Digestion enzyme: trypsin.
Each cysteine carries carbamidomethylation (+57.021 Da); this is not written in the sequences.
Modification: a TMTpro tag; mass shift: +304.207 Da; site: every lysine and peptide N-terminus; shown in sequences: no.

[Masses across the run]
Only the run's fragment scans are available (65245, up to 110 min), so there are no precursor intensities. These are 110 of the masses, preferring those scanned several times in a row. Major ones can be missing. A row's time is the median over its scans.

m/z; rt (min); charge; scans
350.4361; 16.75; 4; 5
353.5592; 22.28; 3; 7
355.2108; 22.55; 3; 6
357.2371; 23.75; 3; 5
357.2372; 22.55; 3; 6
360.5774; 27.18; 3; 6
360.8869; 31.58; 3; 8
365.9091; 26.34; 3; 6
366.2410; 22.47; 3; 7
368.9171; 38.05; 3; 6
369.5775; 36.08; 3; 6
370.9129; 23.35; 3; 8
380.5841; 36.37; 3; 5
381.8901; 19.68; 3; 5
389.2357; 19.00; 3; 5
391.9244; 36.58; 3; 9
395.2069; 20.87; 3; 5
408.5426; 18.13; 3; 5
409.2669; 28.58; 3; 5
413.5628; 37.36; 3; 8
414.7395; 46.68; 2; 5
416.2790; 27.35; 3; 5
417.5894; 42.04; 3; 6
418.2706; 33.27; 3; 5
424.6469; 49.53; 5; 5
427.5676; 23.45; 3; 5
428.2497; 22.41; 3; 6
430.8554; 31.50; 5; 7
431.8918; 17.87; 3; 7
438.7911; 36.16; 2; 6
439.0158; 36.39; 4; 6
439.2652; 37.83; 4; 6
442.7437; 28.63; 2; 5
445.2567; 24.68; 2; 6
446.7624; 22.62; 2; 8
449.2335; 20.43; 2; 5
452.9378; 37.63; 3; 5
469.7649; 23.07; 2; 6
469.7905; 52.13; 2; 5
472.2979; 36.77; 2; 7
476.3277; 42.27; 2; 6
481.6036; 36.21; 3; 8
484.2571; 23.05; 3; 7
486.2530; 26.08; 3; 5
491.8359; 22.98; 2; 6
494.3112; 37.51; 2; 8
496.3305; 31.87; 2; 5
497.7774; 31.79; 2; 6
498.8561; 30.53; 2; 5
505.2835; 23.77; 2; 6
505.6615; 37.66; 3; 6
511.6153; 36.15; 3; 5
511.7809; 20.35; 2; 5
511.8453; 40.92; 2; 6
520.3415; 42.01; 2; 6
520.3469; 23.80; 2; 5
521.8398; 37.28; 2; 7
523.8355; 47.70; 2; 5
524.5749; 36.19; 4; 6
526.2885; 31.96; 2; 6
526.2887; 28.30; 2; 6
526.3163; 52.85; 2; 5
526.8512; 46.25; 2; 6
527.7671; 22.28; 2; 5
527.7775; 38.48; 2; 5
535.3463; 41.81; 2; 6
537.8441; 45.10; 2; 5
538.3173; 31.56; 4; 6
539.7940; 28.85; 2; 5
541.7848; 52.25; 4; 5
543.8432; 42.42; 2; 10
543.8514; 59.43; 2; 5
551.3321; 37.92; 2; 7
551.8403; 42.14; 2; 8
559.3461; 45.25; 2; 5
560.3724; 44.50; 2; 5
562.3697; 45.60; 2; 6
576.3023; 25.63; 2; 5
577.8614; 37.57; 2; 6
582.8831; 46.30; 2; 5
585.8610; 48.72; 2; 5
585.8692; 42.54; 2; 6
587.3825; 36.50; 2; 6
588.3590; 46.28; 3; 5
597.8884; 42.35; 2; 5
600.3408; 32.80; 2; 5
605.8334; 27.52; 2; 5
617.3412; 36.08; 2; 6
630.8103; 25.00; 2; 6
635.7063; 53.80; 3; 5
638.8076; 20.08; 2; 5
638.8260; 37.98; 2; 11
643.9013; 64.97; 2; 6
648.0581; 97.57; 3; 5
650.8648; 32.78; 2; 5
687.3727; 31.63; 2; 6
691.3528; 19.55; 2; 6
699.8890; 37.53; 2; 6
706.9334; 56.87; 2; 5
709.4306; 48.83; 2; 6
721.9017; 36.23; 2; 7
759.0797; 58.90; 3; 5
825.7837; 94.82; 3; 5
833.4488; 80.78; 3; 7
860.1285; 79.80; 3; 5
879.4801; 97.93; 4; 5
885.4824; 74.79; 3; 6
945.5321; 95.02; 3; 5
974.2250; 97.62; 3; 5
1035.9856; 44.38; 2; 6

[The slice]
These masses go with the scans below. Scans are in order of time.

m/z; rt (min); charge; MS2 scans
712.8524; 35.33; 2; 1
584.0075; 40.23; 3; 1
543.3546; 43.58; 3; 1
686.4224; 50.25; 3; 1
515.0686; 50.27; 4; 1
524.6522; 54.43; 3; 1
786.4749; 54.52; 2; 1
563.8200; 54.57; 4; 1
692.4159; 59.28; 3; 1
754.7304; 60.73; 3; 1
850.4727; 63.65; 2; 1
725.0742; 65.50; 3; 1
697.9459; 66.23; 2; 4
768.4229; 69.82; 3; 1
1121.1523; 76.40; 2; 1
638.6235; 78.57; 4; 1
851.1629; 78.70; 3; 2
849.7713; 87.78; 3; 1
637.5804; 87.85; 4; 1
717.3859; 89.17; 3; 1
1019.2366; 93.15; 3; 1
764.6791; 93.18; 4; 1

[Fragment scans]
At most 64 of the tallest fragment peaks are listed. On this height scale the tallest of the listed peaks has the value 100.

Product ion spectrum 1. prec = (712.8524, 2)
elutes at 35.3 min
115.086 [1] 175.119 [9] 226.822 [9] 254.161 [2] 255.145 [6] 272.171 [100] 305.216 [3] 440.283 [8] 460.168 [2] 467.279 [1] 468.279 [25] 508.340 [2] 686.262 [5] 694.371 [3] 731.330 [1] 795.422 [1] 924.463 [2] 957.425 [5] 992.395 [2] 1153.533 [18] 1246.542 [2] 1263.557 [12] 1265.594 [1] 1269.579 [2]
Top hit: YPETENDPR (prob. 99%)
Peak identities: 175.119 y1, 254.161 y2-18, 255.145 y2-17, 272.171 y2, 305.216 whole tag, 440.283 a1, 460.168 int. TEND, 468.279 b1, 686.262 int. PETEND, 694.371 b3, 731.330 y6, 795.422 b4, 924.463 b5, 957.425 y8, 1153.533 b7

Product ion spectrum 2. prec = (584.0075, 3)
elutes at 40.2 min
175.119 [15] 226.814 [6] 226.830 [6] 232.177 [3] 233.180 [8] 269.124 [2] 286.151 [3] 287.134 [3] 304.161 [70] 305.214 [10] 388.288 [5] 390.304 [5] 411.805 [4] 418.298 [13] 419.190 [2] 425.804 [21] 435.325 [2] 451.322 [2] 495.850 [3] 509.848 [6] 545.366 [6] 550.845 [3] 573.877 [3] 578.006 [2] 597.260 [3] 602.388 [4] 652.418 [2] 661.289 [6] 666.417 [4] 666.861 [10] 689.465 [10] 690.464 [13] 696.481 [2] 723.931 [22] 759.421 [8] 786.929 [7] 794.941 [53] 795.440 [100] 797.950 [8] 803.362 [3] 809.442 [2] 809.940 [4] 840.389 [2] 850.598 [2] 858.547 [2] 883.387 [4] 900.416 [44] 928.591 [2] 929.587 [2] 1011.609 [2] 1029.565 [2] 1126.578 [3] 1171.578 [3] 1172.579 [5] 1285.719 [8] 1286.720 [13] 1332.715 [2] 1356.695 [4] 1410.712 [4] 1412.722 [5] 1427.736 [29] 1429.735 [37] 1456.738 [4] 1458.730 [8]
Top hit: LKPAAGGQDER (prob. 99%)
Peak identities: 175.119 y1, 286.151 y2-18, 287.134 y2-17, 304.161 y2, 305.214 whole tag, 390.304 a1, 418.298 b1, 419.190 y3, 425.804 b2^2+, 509.848 b4^2+, 545.366 b5^2+, 573.877 b6^2+, 578.006 parent-18^3+, 602.388 b7^2+, 661.289 y6, 666.417 b8^2+, 666.861 y10^2+, 723.931 b9^2+, 803.362 y8, 850.598 b2, 883.387 y9-17, 900.416 y9, 1332.715 y10

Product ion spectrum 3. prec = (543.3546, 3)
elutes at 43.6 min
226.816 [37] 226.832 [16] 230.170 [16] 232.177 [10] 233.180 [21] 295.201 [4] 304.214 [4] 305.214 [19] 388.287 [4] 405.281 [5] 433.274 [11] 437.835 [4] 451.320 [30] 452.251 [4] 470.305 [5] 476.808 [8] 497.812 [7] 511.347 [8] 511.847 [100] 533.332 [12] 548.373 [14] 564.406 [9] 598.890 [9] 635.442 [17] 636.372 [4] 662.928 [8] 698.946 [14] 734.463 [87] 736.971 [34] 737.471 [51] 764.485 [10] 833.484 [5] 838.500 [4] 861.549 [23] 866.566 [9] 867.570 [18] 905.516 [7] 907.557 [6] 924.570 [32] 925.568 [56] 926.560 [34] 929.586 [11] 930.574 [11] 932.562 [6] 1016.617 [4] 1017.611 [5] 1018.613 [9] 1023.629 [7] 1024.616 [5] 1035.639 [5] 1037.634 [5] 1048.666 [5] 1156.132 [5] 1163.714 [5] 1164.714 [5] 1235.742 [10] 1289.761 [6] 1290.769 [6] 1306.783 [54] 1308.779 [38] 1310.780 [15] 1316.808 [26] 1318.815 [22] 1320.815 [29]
Top hit: no peptide assigned

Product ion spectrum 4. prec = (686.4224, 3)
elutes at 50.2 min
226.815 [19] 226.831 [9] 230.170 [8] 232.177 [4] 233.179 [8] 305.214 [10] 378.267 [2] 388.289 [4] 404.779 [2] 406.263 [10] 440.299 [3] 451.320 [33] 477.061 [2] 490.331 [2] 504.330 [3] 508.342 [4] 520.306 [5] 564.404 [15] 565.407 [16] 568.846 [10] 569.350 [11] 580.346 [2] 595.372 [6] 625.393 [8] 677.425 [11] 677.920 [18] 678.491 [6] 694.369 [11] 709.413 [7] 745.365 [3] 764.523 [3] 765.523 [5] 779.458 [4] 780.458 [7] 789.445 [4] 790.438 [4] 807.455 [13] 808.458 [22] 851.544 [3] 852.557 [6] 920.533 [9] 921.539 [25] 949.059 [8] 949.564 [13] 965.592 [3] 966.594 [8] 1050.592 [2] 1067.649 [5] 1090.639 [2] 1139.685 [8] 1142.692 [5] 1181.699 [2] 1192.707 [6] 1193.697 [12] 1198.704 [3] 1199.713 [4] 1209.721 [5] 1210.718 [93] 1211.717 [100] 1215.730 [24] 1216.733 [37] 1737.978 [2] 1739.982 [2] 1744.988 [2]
Top hit: KAAQEIVNSGK (prob. 90%)
Peak identities: 305.214 whole tag, 404.779 b2^2+, 440.299 b3^2+, 451.320 y1, 490.331 y2-18, 504.330 b4^2+, 508.342 y2, 568.846 b5^2+, 569.350 b5^2+ 13C, 595.372 y3, 625.393 b6^2+, 709.413 y4, 1050.592 y7
Probably mixed in: TNSSIIK (2+, m/z 685.93): 520.306 b2, 564.404 y2, 694.369 b4, 764.523 y4, 807.455 b5, 920.533 b6, 965.592 y6

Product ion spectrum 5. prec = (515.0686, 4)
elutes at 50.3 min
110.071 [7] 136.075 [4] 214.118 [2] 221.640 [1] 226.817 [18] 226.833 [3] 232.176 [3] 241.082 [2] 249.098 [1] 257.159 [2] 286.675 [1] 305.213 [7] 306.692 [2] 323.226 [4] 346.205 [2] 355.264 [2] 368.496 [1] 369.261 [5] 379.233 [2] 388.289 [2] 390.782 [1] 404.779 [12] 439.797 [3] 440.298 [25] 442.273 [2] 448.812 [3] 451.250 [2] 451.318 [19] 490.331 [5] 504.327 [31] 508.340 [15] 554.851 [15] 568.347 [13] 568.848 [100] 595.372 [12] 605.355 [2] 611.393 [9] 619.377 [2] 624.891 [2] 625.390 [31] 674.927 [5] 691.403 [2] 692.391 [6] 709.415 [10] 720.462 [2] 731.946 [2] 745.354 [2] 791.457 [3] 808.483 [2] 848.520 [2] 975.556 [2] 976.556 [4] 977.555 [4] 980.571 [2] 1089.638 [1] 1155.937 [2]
The same neutral mass as scan 4, in a different charge state and at about the same time. Recurring here: scan 4's b3^2+, b4^2+, b5^2+, b6^2+, y1, y2, y3 and y4.
Top hit: KAAQEIVNSGK (prob. 99%)
Peak identities: 214.118 int. VN, 305.213 whole tag, 346.205 y4-18^2+, 369.261 b1^2+, 404.779 b2^2+, 440.298 b3^2+, 451.318 y1, 490.331 y2-18, 504.327 b4^2+, 508.340 y2, 568.848 b5^2+, 595.372 y3, 625.390 b6^2+, 674.927 b7^2+, 691.403 y4-18, 692.391 y4-17, 709.415 y4, 731.946 b8^2+, 791.457 y5-17, 808.483 y5

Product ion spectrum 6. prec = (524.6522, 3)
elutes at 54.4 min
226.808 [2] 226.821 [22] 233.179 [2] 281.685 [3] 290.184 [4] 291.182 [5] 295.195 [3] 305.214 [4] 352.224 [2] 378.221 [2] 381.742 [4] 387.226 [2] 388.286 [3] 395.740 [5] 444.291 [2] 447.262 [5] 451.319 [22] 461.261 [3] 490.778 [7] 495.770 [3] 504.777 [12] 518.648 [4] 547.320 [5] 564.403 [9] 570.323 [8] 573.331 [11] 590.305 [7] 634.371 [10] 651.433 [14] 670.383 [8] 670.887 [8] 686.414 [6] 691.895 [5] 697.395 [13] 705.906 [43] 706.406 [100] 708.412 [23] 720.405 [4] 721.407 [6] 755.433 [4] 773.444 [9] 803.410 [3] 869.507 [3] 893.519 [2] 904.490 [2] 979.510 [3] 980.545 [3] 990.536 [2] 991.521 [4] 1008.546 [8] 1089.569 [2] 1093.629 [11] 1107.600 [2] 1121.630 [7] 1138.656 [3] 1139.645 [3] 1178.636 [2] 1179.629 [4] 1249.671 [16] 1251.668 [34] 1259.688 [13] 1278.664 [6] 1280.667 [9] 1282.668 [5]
Top hit: REISMSIK (prob. 99%)
Peak identities: 305.214 whole tag, 352.224 b3^2+, 387.226 b4-17^2+, 395.740 b4^2+, 451.319 y1, 461.261 b5^2+, 495.770 b6-18^2+, 504.777 b6^2+, 518.648 parent-18^3+, 547.320 y7-18^2+, 564.403 y2, 573.331 b2-17, 651.433 y3, 686.414 b3-17, 773.444 b4-17, 869.507 y5, 904.490 b5-17, 980.545 a6, 990.536 b6-18, 991.521 b6-17, 1008.546 b6, 1093.629 y7-18, 1121.630 b7

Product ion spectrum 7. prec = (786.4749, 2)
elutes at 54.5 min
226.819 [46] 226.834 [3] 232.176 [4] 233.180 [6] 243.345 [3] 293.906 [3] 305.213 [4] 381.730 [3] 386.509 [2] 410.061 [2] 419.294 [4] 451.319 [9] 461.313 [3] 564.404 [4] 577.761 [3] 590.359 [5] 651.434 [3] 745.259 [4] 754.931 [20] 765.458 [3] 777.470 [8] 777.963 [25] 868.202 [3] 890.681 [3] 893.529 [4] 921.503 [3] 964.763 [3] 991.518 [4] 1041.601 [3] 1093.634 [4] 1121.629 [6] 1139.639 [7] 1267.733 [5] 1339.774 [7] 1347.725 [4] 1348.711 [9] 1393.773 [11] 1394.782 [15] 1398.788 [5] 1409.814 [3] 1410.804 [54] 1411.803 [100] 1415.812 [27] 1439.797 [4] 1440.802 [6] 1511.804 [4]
Same neutral mass as scan 6, at another charge and at about the same time. Recurring here: scan 6's b7, y1, y2 and y3.
Top hit: REISMSIK (prob. 95%)
Peak identities: 305.213 whole tag, 451.319 y1, 461.313 b1, 564.404 y2, 590.359 b2, 651.434 y3, 765.458 y4-17, 777.470 parent-18^2+, 777.963 parent-17^2+, 921.503 b5, 991.518 b6-17, 1093.634 y7-18, 1121.629 b7

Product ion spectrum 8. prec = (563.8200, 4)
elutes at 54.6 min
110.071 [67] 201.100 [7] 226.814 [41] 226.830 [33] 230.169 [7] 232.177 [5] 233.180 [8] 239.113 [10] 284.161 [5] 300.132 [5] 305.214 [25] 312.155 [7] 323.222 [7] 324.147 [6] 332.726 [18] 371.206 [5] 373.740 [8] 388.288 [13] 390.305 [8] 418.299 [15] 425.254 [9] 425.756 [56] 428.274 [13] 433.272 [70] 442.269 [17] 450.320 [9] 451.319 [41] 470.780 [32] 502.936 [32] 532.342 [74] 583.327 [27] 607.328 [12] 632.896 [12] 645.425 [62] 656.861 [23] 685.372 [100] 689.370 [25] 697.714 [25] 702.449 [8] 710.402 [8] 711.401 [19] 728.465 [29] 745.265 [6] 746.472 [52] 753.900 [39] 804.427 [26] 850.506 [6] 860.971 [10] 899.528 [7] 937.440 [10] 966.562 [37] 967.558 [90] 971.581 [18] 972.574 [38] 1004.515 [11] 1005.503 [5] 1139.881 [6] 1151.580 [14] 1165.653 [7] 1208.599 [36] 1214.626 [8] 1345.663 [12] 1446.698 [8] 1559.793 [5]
Top hit: QVLTHGFTVDGQ(+0.98)GRK (prob. 95%)
Peak identities: 110.071 imm H, 239.113 int. TH, 305.214 whole tag, 332.726 y3^2+, 425.756 y5^2+, 433.272 b1, 442.269 b5^2+, 451.319 y1, 470.780 b6^2+, 502.936 y11^3+, 532.342 b2, 583.327 y8^2+, 645.425 b3, 656.861 y9^2+, 685.372 y10^2+, 728.465 b4-18, 746.472 b4, 753.900 y11^2+, 804.427 y12^2+, 850.506 y5, 860.971 y13^2+, 1165.653 y8

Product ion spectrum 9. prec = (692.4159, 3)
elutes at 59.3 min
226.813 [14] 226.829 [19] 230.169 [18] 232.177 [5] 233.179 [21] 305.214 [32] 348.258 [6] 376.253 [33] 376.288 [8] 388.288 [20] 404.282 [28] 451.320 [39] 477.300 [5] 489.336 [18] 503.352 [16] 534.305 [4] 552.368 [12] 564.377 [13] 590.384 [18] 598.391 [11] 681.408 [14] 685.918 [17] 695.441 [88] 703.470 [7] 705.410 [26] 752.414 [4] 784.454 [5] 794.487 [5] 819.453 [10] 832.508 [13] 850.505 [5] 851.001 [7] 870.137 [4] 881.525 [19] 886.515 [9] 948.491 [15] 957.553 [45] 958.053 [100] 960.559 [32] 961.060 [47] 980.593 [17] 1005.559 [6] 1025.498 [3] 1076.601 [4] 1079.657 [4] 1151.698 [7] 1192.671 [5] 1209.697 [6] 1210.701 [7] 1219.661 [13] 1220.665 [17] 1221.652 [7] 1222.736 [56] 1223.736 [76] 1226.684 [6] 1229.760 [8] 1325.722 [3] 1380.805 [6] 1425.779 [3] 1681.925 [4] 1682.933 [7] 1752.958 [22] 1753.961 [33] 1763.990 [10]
Top hit: ALTDNEKPFK (prob. 99%)
Peak identities: 305.214 whole tag, 348.258 a1, 376.253 b1, 451.320 y1, 489.336 b2, 564.377 y4^2+, 590.384 b3, 598.391 y2, 685.918 y6^2+, 695.441 y3, 705.410 b4, 819.453 b5, 850.505 y9^2+, 851.001 y9^2+ 13C, 948.491 b6, 1380.805 b7
Probably mixed in: VVSIETK (2+, m/z 692.44): 503.352 b2, 552.368 y2, 681.408 y3, 703.470 b4, 832.508 b5, 881.525 y5, 980.593 y6

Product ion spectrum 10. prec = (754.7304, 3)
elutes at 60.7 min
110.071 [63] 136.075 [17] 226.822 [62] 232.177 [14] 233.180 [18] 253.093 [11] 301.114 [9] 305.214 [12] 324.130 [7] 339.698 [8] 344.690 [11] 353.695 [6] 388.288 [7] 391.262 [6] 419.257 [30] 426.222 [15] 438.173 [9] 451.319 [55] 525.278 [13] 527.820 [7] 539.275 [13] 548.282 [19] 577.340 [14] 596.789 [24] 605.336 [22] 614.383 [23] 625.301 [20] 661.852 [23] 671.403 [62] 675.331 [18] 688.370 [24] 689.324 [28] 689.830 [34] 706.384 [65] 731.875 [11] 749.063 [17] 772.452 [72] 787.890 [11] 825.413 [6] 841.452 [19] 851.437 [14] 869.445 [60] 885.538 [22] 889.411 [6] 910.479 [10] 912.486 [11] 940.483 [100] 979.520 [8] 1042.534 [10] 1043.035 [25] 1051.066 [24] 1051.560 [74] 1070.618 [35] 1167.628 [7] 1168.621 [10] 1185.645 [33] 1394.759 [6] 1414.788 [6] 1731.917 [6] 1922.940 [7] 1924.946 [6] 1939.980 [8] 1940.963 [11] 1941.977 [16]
Top hit: NWTYAHN(+0.98)GQLTGYK (prob. 99%)
Peak identities: 110.071 imm H, 136.075 imm Y, 253.093 int. HN(+0.98), 301.114 int. N(+0.98)GQ, 305.214 whole tag, 324.130 int. AHN(+0.98), 391.262 a1, 419.257 b1, 438.173 int. HN(+0.98)GQ, 451.319 y1, 539.275 b6^2+, 577.340 a2, 596.789 b7^2+, 605.336 b2, 614.383 y2, 625.301 b8^2+, 661.852 y9^2+, 671.403 y3, 688.370 b3-18, 689.324 b9^2+, 689.830 b9^2+ 13C, 706.384 b3, 772.452 y4, 841.452 a4, 851.437 b4-18, 869.445 b4, 885.538 y5, 912.486 a5, 940.483 b5, 1070.618 y7, 1167.628 y8-18, 1168.621 y8-17, 1185.645 y8

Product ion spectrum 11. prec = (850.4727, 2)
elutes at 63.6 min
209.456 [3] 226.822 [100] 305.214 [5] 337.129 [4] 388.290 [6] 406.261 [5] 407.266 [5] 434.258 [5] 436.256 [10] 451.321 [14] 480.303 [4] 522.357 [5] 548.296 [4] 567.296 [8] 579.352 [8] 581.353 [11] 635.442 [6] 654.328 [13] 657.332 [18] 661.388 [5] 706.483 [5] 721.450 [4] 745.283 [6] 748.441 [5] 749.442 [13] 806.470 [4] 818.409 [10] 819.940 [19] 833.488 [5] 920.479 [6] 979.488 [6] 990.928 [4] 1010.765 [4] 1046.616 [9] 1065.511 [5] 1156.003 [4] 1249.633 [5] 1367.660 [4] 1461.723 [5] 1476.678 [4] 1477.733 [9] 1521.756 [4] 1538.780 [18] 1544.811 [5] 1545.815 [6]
Top hit: MMSPNEALAK (prob. 99%)
Peak identities: 305.214 whole tag, 436.256 b1, 451.321 y1, 522.357 y2, 567.296 b2, 635.442 y3, 654.328 b3, 706.483 y4, 1046.616 y7, 1065.511 b7, 1249.633 b9

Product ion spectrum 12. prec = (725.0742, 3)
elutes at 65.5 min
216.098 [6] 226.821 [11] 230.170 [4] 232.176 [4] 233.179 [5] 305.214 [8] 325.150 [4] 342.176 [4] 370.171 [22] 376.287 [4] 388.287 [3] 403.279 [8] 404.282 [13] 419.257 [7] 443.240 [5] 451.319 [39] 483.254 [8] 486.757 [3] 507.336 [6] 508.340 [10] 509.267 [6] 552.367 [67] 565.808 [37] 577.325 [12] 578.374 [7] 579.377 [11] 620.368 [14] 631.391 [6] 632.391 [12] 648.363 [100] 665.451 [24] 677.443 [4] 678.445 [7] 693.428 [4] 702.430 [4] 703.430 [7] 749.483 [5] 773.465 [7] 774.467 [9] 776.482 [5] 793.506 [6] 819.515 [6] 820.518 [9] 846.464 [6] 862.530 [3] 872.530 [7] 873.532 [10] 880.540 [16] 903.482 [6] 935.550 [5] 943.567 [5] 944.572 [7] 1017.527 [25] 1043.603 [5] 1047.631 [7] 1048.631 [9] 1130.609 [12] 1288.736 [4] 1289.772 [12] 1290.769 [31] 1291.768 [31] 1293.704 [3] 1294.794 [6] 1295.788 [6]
Top hit: NTGAPTGNLYSQLTK (prob. 99%)
Peak identities: 216.098 int. SQ, 305.214 whole tag, 370.171 int. PTGN, 419.257 b1, 451.319 y1, 483.254 int. PTGNL, 552.367 y2, 577.325 b3, 620.368 a4, 648.363 b4, 665.451 y3, 776.482 y4-17, 793.506 y4, 846.464 b6, 862.530 y5-18, 880.540 y5, 903.482 b7, 1017.527 b8, 1043.603 y6, 1130.609 b9

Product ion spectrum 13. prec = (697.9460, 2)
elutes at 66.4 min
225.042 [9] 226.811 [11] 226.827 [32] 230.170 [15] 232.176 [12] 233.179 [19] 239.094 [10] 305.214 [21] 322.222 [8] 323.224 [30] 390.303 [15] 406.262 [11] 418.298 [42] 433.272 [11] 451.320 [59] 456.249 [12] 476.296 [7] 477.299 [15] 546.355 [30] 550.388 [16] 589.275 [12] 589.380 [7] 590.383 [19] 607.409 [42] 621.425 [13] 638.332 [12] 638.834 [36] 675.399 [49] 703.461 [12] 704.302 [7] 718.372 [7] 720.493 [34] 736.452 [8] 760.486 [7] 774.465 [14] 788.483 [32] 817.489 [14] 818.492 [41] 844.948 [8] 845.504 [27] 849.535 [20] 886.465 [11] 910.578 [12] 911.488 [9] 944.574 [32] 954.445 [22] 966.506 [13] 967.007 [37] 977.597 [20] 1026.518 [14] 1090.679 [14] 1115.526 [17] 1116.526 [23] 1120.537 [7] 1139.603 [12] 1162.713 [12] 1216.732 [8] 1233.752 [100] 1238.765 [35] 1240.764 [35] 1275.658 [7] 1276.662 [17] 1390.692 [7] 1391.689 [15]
Top hit: LQELGVK (prob. 99%)
Peak identities: 305.214 whole tag, 390.303 a1, 418.298 b1, 451.320 y1, 546.355 b2, 550.388 y2, 590.383 y3-17, 607.409 y3, 675.399 b3, 703.461 y4-17, 720.493 y4, 760.486 a4, 788.483 b4, 845.504 b5, 849.535 y5, 944.574 b6, 977.597 y6

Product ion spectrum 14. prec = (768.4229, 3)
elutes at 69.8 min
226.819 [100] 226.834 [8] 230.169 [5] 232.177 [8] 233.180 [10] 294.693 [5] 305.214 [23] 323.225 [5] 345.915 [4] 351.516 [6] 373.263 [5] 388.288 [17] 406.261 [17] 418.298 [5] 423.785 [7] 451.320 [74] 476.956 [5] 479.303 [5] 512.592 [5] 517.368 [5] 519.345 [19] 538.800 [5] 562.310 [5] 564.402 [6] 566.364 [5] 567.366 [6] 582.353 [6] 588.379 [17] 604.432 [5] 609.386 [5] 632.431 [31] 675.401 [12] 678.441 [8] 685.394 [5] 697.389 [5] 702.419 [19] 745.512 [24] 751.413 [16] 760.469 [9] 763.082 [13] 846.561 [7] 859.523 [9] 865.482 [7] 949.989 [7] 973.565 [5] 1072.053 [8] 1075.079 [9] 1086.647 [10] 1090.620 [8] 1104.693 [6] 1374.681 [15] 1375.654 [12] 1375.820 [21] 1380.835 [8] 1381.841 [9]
Top hit: TIILTEDSNFYNHK (prob. 99%)
Peak identities: 294.693 y2^2+, 305.214 whole tag, 406.261 b1, 451.320 y1, 519.345 b2, 588.379 y2, 604.432 a3, 632.431 b3, 685.394 y3-17, 702.419 y3, 745.512 b4, 846.561 b5, 865.482 y4, 1090.620 b7
Probably mixed in: QELLANIK (2+, m/z 768.98): 562.310 b2, 564.402 y2, 675.401 b3, 678.441 y3, 859.523 b5, 973.565 b6, 1086.647 b7, 1104.693 y7

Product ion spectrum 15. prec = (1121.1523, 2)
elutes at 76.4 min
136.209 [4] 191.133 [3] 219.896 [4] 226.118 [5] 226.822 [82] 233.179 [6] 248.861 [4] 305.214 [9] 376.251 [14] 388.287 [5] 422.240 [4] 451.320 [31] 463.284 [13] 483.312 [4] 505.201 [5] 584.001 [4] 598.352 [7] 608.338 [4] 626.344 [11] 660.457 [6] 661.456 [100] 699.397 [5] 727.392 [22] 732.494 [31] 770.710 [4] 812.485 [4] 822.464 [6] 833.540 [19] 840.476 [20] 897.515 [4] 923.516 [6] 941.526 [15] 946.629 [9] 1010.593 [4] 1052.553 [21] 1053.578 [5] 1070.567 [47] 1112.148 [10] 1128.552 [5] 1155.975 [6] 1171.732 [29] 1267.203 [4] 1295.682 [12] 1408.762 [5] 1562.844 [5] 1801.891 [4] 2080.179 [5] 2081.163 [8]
Top hit: ASYTLTEPQLTAPLK (prob. 99%)
Peak identities: 226.118 int. PQ, 305.214 whole tag, 376.251 b1, 451.320 y1, 463.284 b2, 598.352 a3, 608.338 b3-18, 626.344 b3, 661.456 y3, 699.397 a4, 727.392 b4, 732.494 y4, 812.485 a5, 822.464 b5-18, 833.540 y5, 840.476 b5, 923.516 b6-18, 941.526 b6, 946.629 y6, 1052.553 b7-18, 1070.567 b7, 1112.148 parent-18^2+, 1171.732 y8, 1295.682 b9, 1408.762 b10, 1562.844 b12-18

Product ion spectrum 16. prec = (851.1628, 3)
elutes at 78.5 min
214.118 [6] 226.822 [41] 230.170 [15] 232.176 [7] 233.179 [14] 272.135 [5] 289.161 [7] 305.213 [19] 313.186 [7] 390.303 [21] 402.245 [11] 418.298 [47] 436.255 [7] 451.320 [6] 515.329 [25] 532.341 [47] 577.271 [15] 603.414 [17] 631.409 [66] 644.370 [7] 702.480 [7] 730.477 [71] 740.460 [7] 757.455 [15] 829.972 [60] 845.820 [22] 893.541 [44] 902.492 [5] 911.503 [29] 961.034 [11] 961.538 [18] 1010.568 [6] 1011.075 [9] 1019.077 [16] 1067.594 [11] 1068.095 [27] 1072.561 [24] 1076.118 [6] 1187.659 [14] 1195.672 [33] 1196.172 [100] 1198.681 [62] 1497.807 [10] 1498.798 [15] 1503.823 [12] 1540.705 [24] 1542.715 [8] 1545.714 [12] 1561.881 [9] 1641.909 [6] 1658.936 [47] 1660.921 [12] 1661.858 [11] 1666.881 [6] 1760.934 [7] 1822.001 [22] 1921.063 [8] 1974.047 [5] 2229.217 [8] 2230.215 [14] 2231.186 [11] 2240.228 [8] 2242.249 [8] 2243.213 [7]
Top hit: INVVYPGKGEELEILNR (prob. 99%)
Peak identities: 214.118 int. NV, 272.135 y2-17, 289.161 y2, 305.213 whole tag, 313.186 int. NVV, 390.303 a1, 402.245 y3, 418.298 b1, 515.329 y4, 532.341 b2, 603.414 a3, 631.409 b3, 644.370 y5, 702.480 a4, 730.477 b4, 740.460 b8^2+, 757.455 y6, 829.972 y12^2+, 893.541 b5, 902.492 y13-18^2+, 911.503 y13^2+, 961.034 y14^2+, 961.538 y14^2+ 13C, 1010.568 y15^2+, 1011.075 y15^2+ 13C, 1019.077 b13^2+, 1067.594 y16^2+, 1068.095 y16^2+ 13C, 1072.561 y9, 1561.881 y11, 1641.909 y12-17, 1658.936 y12, 1822.001 y13, 1921.063 y14

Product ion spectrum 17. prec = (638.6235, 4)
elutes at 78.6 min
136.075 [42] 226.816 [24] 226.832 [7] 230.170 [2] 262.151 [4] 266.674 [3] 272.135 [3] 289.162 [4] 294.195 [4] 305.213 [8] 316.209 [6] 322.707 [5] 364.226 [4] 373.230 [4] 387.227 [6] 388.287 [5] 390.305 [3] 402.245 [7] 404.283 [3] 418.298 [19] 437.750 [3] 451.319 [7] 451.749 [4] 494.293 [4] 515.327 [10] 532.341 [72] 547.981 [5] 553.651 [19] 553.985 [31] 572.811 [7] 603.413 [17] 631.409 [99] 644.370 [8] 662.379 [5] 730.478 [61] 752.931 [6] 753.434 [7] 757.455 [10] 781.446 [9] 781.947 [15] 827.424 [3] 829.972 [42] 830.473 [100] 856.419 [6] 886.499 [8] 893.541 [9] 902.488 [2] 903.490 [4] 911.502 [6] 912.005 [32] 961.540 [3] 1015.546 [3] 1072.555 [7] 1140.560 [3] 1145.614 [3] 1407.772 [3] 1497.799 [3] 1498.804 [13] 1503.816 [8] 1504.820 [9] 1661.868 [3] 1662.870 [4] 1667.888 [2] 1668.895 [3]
Same neutral mass as scan 16, in a different charge state and at about the same time. The peaks in common include scan 16's y2, y3, y4, y5, y6, y9, y12^2+ and y13^2+.
Top hit: INVVYPGKGEELEILNR (prob. 99%)
Peak identities: 136.075 imm Y, 272.135 y2-17, 289.162 y2, 305.213 whole tag, 390.305 a1, 402.245 y3, 418.298 b1, 515.327 y4, 532.341 b2, 553.651 y12^3+, 553.985 y12^3+ 13C, 603.413 a3, 631.409 b3, 644.370 y5, 730.478 b4, 752.931 y10^2+, 753.434 y10^2+ 13C, 757.455 y6, 781.446 y11^2+, 781.947 y11^2+ 13C, 829.972 y12^2+, 886.499 y7, 893.541 b5, 902.488 int. PGKGEE, 911.502 y13^2+, 1015.546 y8, 1072.555 y9

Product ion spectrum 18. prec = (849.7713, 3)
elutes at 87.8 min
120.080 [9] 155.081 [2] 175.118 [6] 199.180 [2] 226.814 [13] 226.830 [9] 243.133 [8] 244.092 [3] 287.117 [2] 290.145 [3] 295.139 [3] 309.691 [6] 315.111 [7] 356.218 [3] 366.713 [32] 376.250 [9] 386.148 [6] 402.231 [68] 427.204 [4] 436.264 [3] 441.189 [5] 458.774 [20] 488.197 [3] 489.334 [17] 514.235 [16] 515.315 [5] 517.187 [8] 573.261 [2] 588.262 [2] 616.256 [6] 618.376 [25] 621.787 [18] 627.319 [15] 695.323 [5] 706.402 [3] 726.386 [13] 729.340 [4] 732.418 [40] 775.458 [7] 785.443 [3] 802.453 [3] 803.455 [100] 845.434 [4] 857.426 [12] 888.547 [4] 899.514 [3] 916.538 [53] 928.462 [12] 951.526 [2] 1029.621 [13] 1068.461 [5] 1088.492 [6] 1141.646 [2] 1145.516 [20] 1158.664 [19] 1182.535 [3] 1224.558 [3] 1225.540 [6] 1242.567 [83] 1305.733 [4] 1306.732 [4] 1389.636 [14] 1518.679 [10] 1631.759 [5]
Top hit: ALENALLEFPGCAMVISHDR (prob. 99%)
Peak identities: 120.080 imm F, 155.081 int. PG, 175.118 y1, 243.133 int. LE, 244.092 int. EN, 290.145 y2, 315.111 int. PGC, 356.218 int. LLE, 376.250 b1, 386.148 int. PGCA, 427.204 y3, 489.334 b2, 514.235 y4, 517.187 int. PGCAM, 573.261 y10^2+, 616.256 int. PGCAMV, 618.376 b3, 621.787 y11^2+, 627.319 y5, 695.323 y12^2+, 726.386 y6, 732.418 b4, 775.458 a5, 785.443 b5-18, 803.455 b5, 857.426 y7, 888.547 a6, 899.514 b6-17, 916.538 b6, 928.462 y8, 1029.621 b7, 1088.492 y9, 1141.646 b8-17, 1145.516 y10, 1158.664 b8, 1224.558 y11-18, 1225.540 y11-17, 1242.567 y11, 1305.733 b9, 1306.732 b9 13C, 1389.636 y12, 1518.679 y13, 1631.759 y14

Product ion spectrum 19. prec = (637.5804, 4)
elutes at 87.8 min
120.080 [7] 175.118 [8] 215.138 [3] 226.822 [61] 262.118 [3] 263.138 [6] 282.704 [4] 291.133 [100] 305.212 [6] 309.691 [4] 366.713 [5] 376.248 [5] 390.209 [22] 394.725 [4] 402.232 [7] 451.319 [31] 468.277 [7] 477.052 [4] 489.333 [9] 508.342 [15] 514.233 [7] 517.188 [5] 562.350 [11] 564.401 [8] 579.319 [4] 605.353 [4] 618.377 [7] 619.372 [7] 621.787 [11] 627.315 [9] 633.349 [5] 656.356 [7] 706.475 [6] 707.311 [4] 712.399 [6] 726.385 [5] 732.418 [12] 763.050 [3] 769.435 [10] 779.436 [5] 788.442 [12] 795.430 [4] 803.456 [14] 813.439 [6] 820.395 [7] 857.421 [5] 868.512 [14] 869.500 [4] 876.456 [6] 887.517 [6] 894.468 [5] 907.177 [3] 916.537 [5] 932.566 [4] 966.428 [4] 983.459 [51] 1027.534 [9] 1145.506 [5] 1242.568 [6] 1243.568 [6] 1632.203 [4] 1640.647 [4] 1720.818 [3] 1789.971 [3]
The same neutral mass as scan 18, in a different charge state and at about the same time. The peaks in common include scan 18's y1, y4, y5, y6, y7, y10, y11 and y11^2+.
Top hit: ALENALLEFPGCAMVISHDR (prob. 99%)
Peak identities: 120.080 imm F, 175.118 y1, 305.212 whole tag, 376.248 b1, 489.333 b2, 514.233 y4, 618.377 b3, 621.787 y11^2+, 627.315 y5, 726.385 y6, 732.418 b4, 803.456 b5, 857.421 y7, 916.537 b6, 1145.506 y10, 1242.568 y11, 1243.568 y11 13C

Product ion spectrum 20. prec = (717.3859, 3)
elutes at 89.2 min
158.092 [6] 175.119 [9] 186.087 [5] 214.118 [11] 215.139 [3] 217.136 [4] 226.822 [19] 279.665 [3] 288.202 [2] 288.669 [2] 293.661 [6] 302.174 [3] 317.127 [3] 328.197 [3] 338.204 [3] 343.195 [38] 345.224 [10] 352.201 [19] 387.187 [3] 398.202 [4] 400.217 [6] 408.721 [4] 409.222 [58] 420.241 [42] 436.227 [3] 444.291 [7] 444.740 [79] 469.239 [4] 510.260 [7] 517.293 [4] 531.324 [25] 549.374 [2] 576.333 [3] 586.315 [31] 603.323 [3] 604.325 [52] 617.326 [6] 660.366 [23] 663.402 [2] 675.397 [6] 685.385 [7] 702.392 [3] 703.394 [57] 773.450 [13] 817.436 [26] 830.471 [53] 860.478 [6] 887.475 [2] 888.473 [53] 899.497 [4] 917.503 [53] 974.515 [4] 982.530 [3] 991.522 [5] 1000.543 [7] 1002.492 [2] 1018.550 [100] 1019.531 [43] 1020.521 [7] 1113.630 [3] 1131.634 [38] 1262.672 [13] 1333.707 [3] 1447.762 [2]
Top hit: DPSVNAMITSGLESVGIR (prob. 99%)
Peak identities: 158.092 y1-17, 175.119 y1, 186.087 int. NA, 214.118 int. VN, 215.139 int. IT, 288.202 y2, 317.127 int. NAM, 328.197 y3-17, 345.224 y3, 387.187 int. SGLE, 398.202 int. PSVN, 420.241 b1, 444.291 y4, 469.239 int. PSVNA, 517.293 b2, 531.324 y5, 576.333 a3, 586.315 b3-18, 604.325 b3, 660.366 y6, 675.397 a4, 685.385 b4-18, 703.394 b4, 773.450 y7, 817.436 b5, 830.471 y8, 860.478 a6, 888.473 b6, 899.497 y9-18, 917.503 y9, 1000.543 y10-18, 1002.492 b7-17, 1018.550 y10, 1113.630 y11-18, 1131.634 y11, 1262.672 y12, 1333.707 y13, 1447.762 y14

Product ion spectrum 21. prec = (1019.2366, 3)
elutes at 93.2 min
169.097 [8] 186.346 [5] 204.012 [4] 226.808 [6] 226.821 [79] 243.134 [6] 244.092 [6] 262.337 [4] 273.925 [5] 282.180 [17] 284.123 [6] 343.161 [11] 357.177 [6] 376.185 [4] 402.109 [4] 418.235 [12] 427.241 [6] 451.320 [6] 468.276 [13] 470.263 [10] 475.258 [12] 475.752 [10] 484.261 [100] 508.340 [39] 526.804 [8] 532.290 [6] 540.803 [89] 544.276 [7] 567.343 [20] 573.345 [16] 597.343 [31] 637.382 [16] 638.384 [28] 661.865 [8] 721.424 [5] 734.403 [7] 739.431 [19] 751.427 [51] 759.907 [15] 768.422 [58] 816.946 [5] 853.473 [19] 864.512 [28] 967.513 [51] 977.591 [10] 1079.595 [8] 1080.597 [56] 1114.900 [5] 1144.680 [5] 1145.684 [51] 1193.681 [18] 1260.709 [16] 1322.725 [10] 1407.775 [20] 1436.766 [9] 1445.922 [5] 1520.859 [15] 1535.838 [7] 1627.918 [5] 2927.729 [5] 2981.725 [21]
Top hit: YVATNNLIENVIFDPALINEGK (prob. 99%)
Peak identities: 169.097 int. PA, 243.134 int. IE, 244.092 int. EN, 282.180 int. PAL, 284.123 int. DPA, 343.161 int. ENV, 357.177 int. IEN, 376.185 int. IFD, 451.320 y1, 468.276 b1, 470.263 int. NLIE, 475.258 int. VIFD, 508.340 y2, 567.343 b2, 573.345 y8^2+, 637.382 y3, 638.384 b3, 721.424 b4-18, 734.403 y4-17, 739.431 b4, 751.427 y4, 853.473 b5, 864.512 y5, 967.513 b6, 977.591 y6, 1080.597 b7, 1145.684 y8, 1193.681 b8, 1260.709 y9, 1322.725 b9, 1407.775 y10, 1436.766 b10, 1520.859 y11, 1535.838 b11

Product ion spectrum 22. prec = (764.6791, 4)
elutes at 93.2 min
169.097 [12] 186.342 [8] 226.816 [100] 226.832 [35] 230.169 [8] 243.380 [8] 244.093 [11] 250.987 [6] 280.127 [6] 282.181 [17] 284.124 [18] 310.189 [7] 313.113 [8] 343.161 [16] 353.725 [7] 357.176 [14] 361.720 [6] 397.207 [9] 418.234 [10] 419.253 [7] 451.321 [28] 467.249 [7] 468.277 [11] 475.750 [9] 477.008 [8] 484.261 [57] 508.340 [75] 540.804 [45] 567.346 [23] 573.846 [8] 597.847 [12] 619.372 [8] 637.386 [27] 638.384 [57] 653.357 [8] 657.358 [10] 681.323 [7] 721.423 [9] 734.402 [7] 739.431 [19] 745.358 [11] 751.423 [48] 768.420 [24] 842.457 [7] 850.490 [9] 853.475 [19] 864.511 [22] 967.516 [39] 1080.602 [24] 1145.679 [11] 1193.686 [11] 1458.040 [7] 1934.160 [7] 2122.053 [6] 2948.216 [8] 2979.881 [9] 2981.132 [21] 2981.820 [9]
The same neutral mass as scan 21, in a different charge state and at about the same time. Shared peaks include scan 21's b7, b8, y1, y2, y3, y4, y5 and y8.
Top hit: YVATNNLIENVIFDPALINEGK (prob. 99%)
Peak identities: 169.097 int. PA, 244.093 int. EN, 282.181 int. PAL, 284.124 int. DPA, 310.189 y3-18^2+, 343.161 int. ENV, 357.176 int. IEN, 397.207 int. DPAL, 451.321 y1, 468.277 b1, 508.340 y2, 567.346 b2, 619.372 y3-18, 637.386 y3, 638.384 b3, 721.423 b4-18, 734.402 y4-17, 739.431 b4, 751.423 y4, 853.475 b5, 864.511 y5, 967.516 b6, 1080.602 b7, 1145.679 y8, 1193.686 b8

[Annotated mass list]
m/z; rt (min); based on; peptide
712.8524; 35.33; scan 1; YPETENDPR
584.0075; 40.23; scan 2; LKPAAGGQDER
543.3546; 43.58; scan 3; unlabelled
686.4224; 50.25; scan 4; KAAQEIVNSGK
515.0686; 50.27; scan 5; KAAQEIVNSGK
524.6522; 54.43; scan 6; REISMSIK
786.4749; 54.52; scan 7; REISMSIK
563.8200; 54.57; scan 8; QVLTHGFTVDGQ(+0.98)GRK
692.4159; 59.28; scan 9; ALTDNEKPFK
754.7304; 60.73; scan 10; NWTYAHN(+0.98)GQLTGYK
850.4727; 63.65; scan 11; MMSPNEALAK
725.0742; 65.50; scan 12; NTGAPTGNLYSQLTK
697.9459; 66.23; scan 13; LQELGVK
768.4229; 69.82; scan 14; TIILTEDSNFYNHK
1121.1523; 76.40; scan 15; ASYTLTEPQLTAPLK
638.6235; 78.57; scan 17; INVVYPGKGEELEILNR
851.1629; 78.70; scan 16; INVVYPGKGEELEILNR
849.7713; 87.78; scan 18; ALENALLEFPGCAMVISHDR
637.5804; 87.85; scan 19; ALENALLEFPGCAMVISHDR
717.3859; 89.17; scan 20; DPSVNAMITSGLESVGIR
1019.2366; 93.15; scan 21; YVATNNLIENVIFDPALINEGK
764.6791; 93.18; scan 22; YVATNNLIENVIFDPALINEGK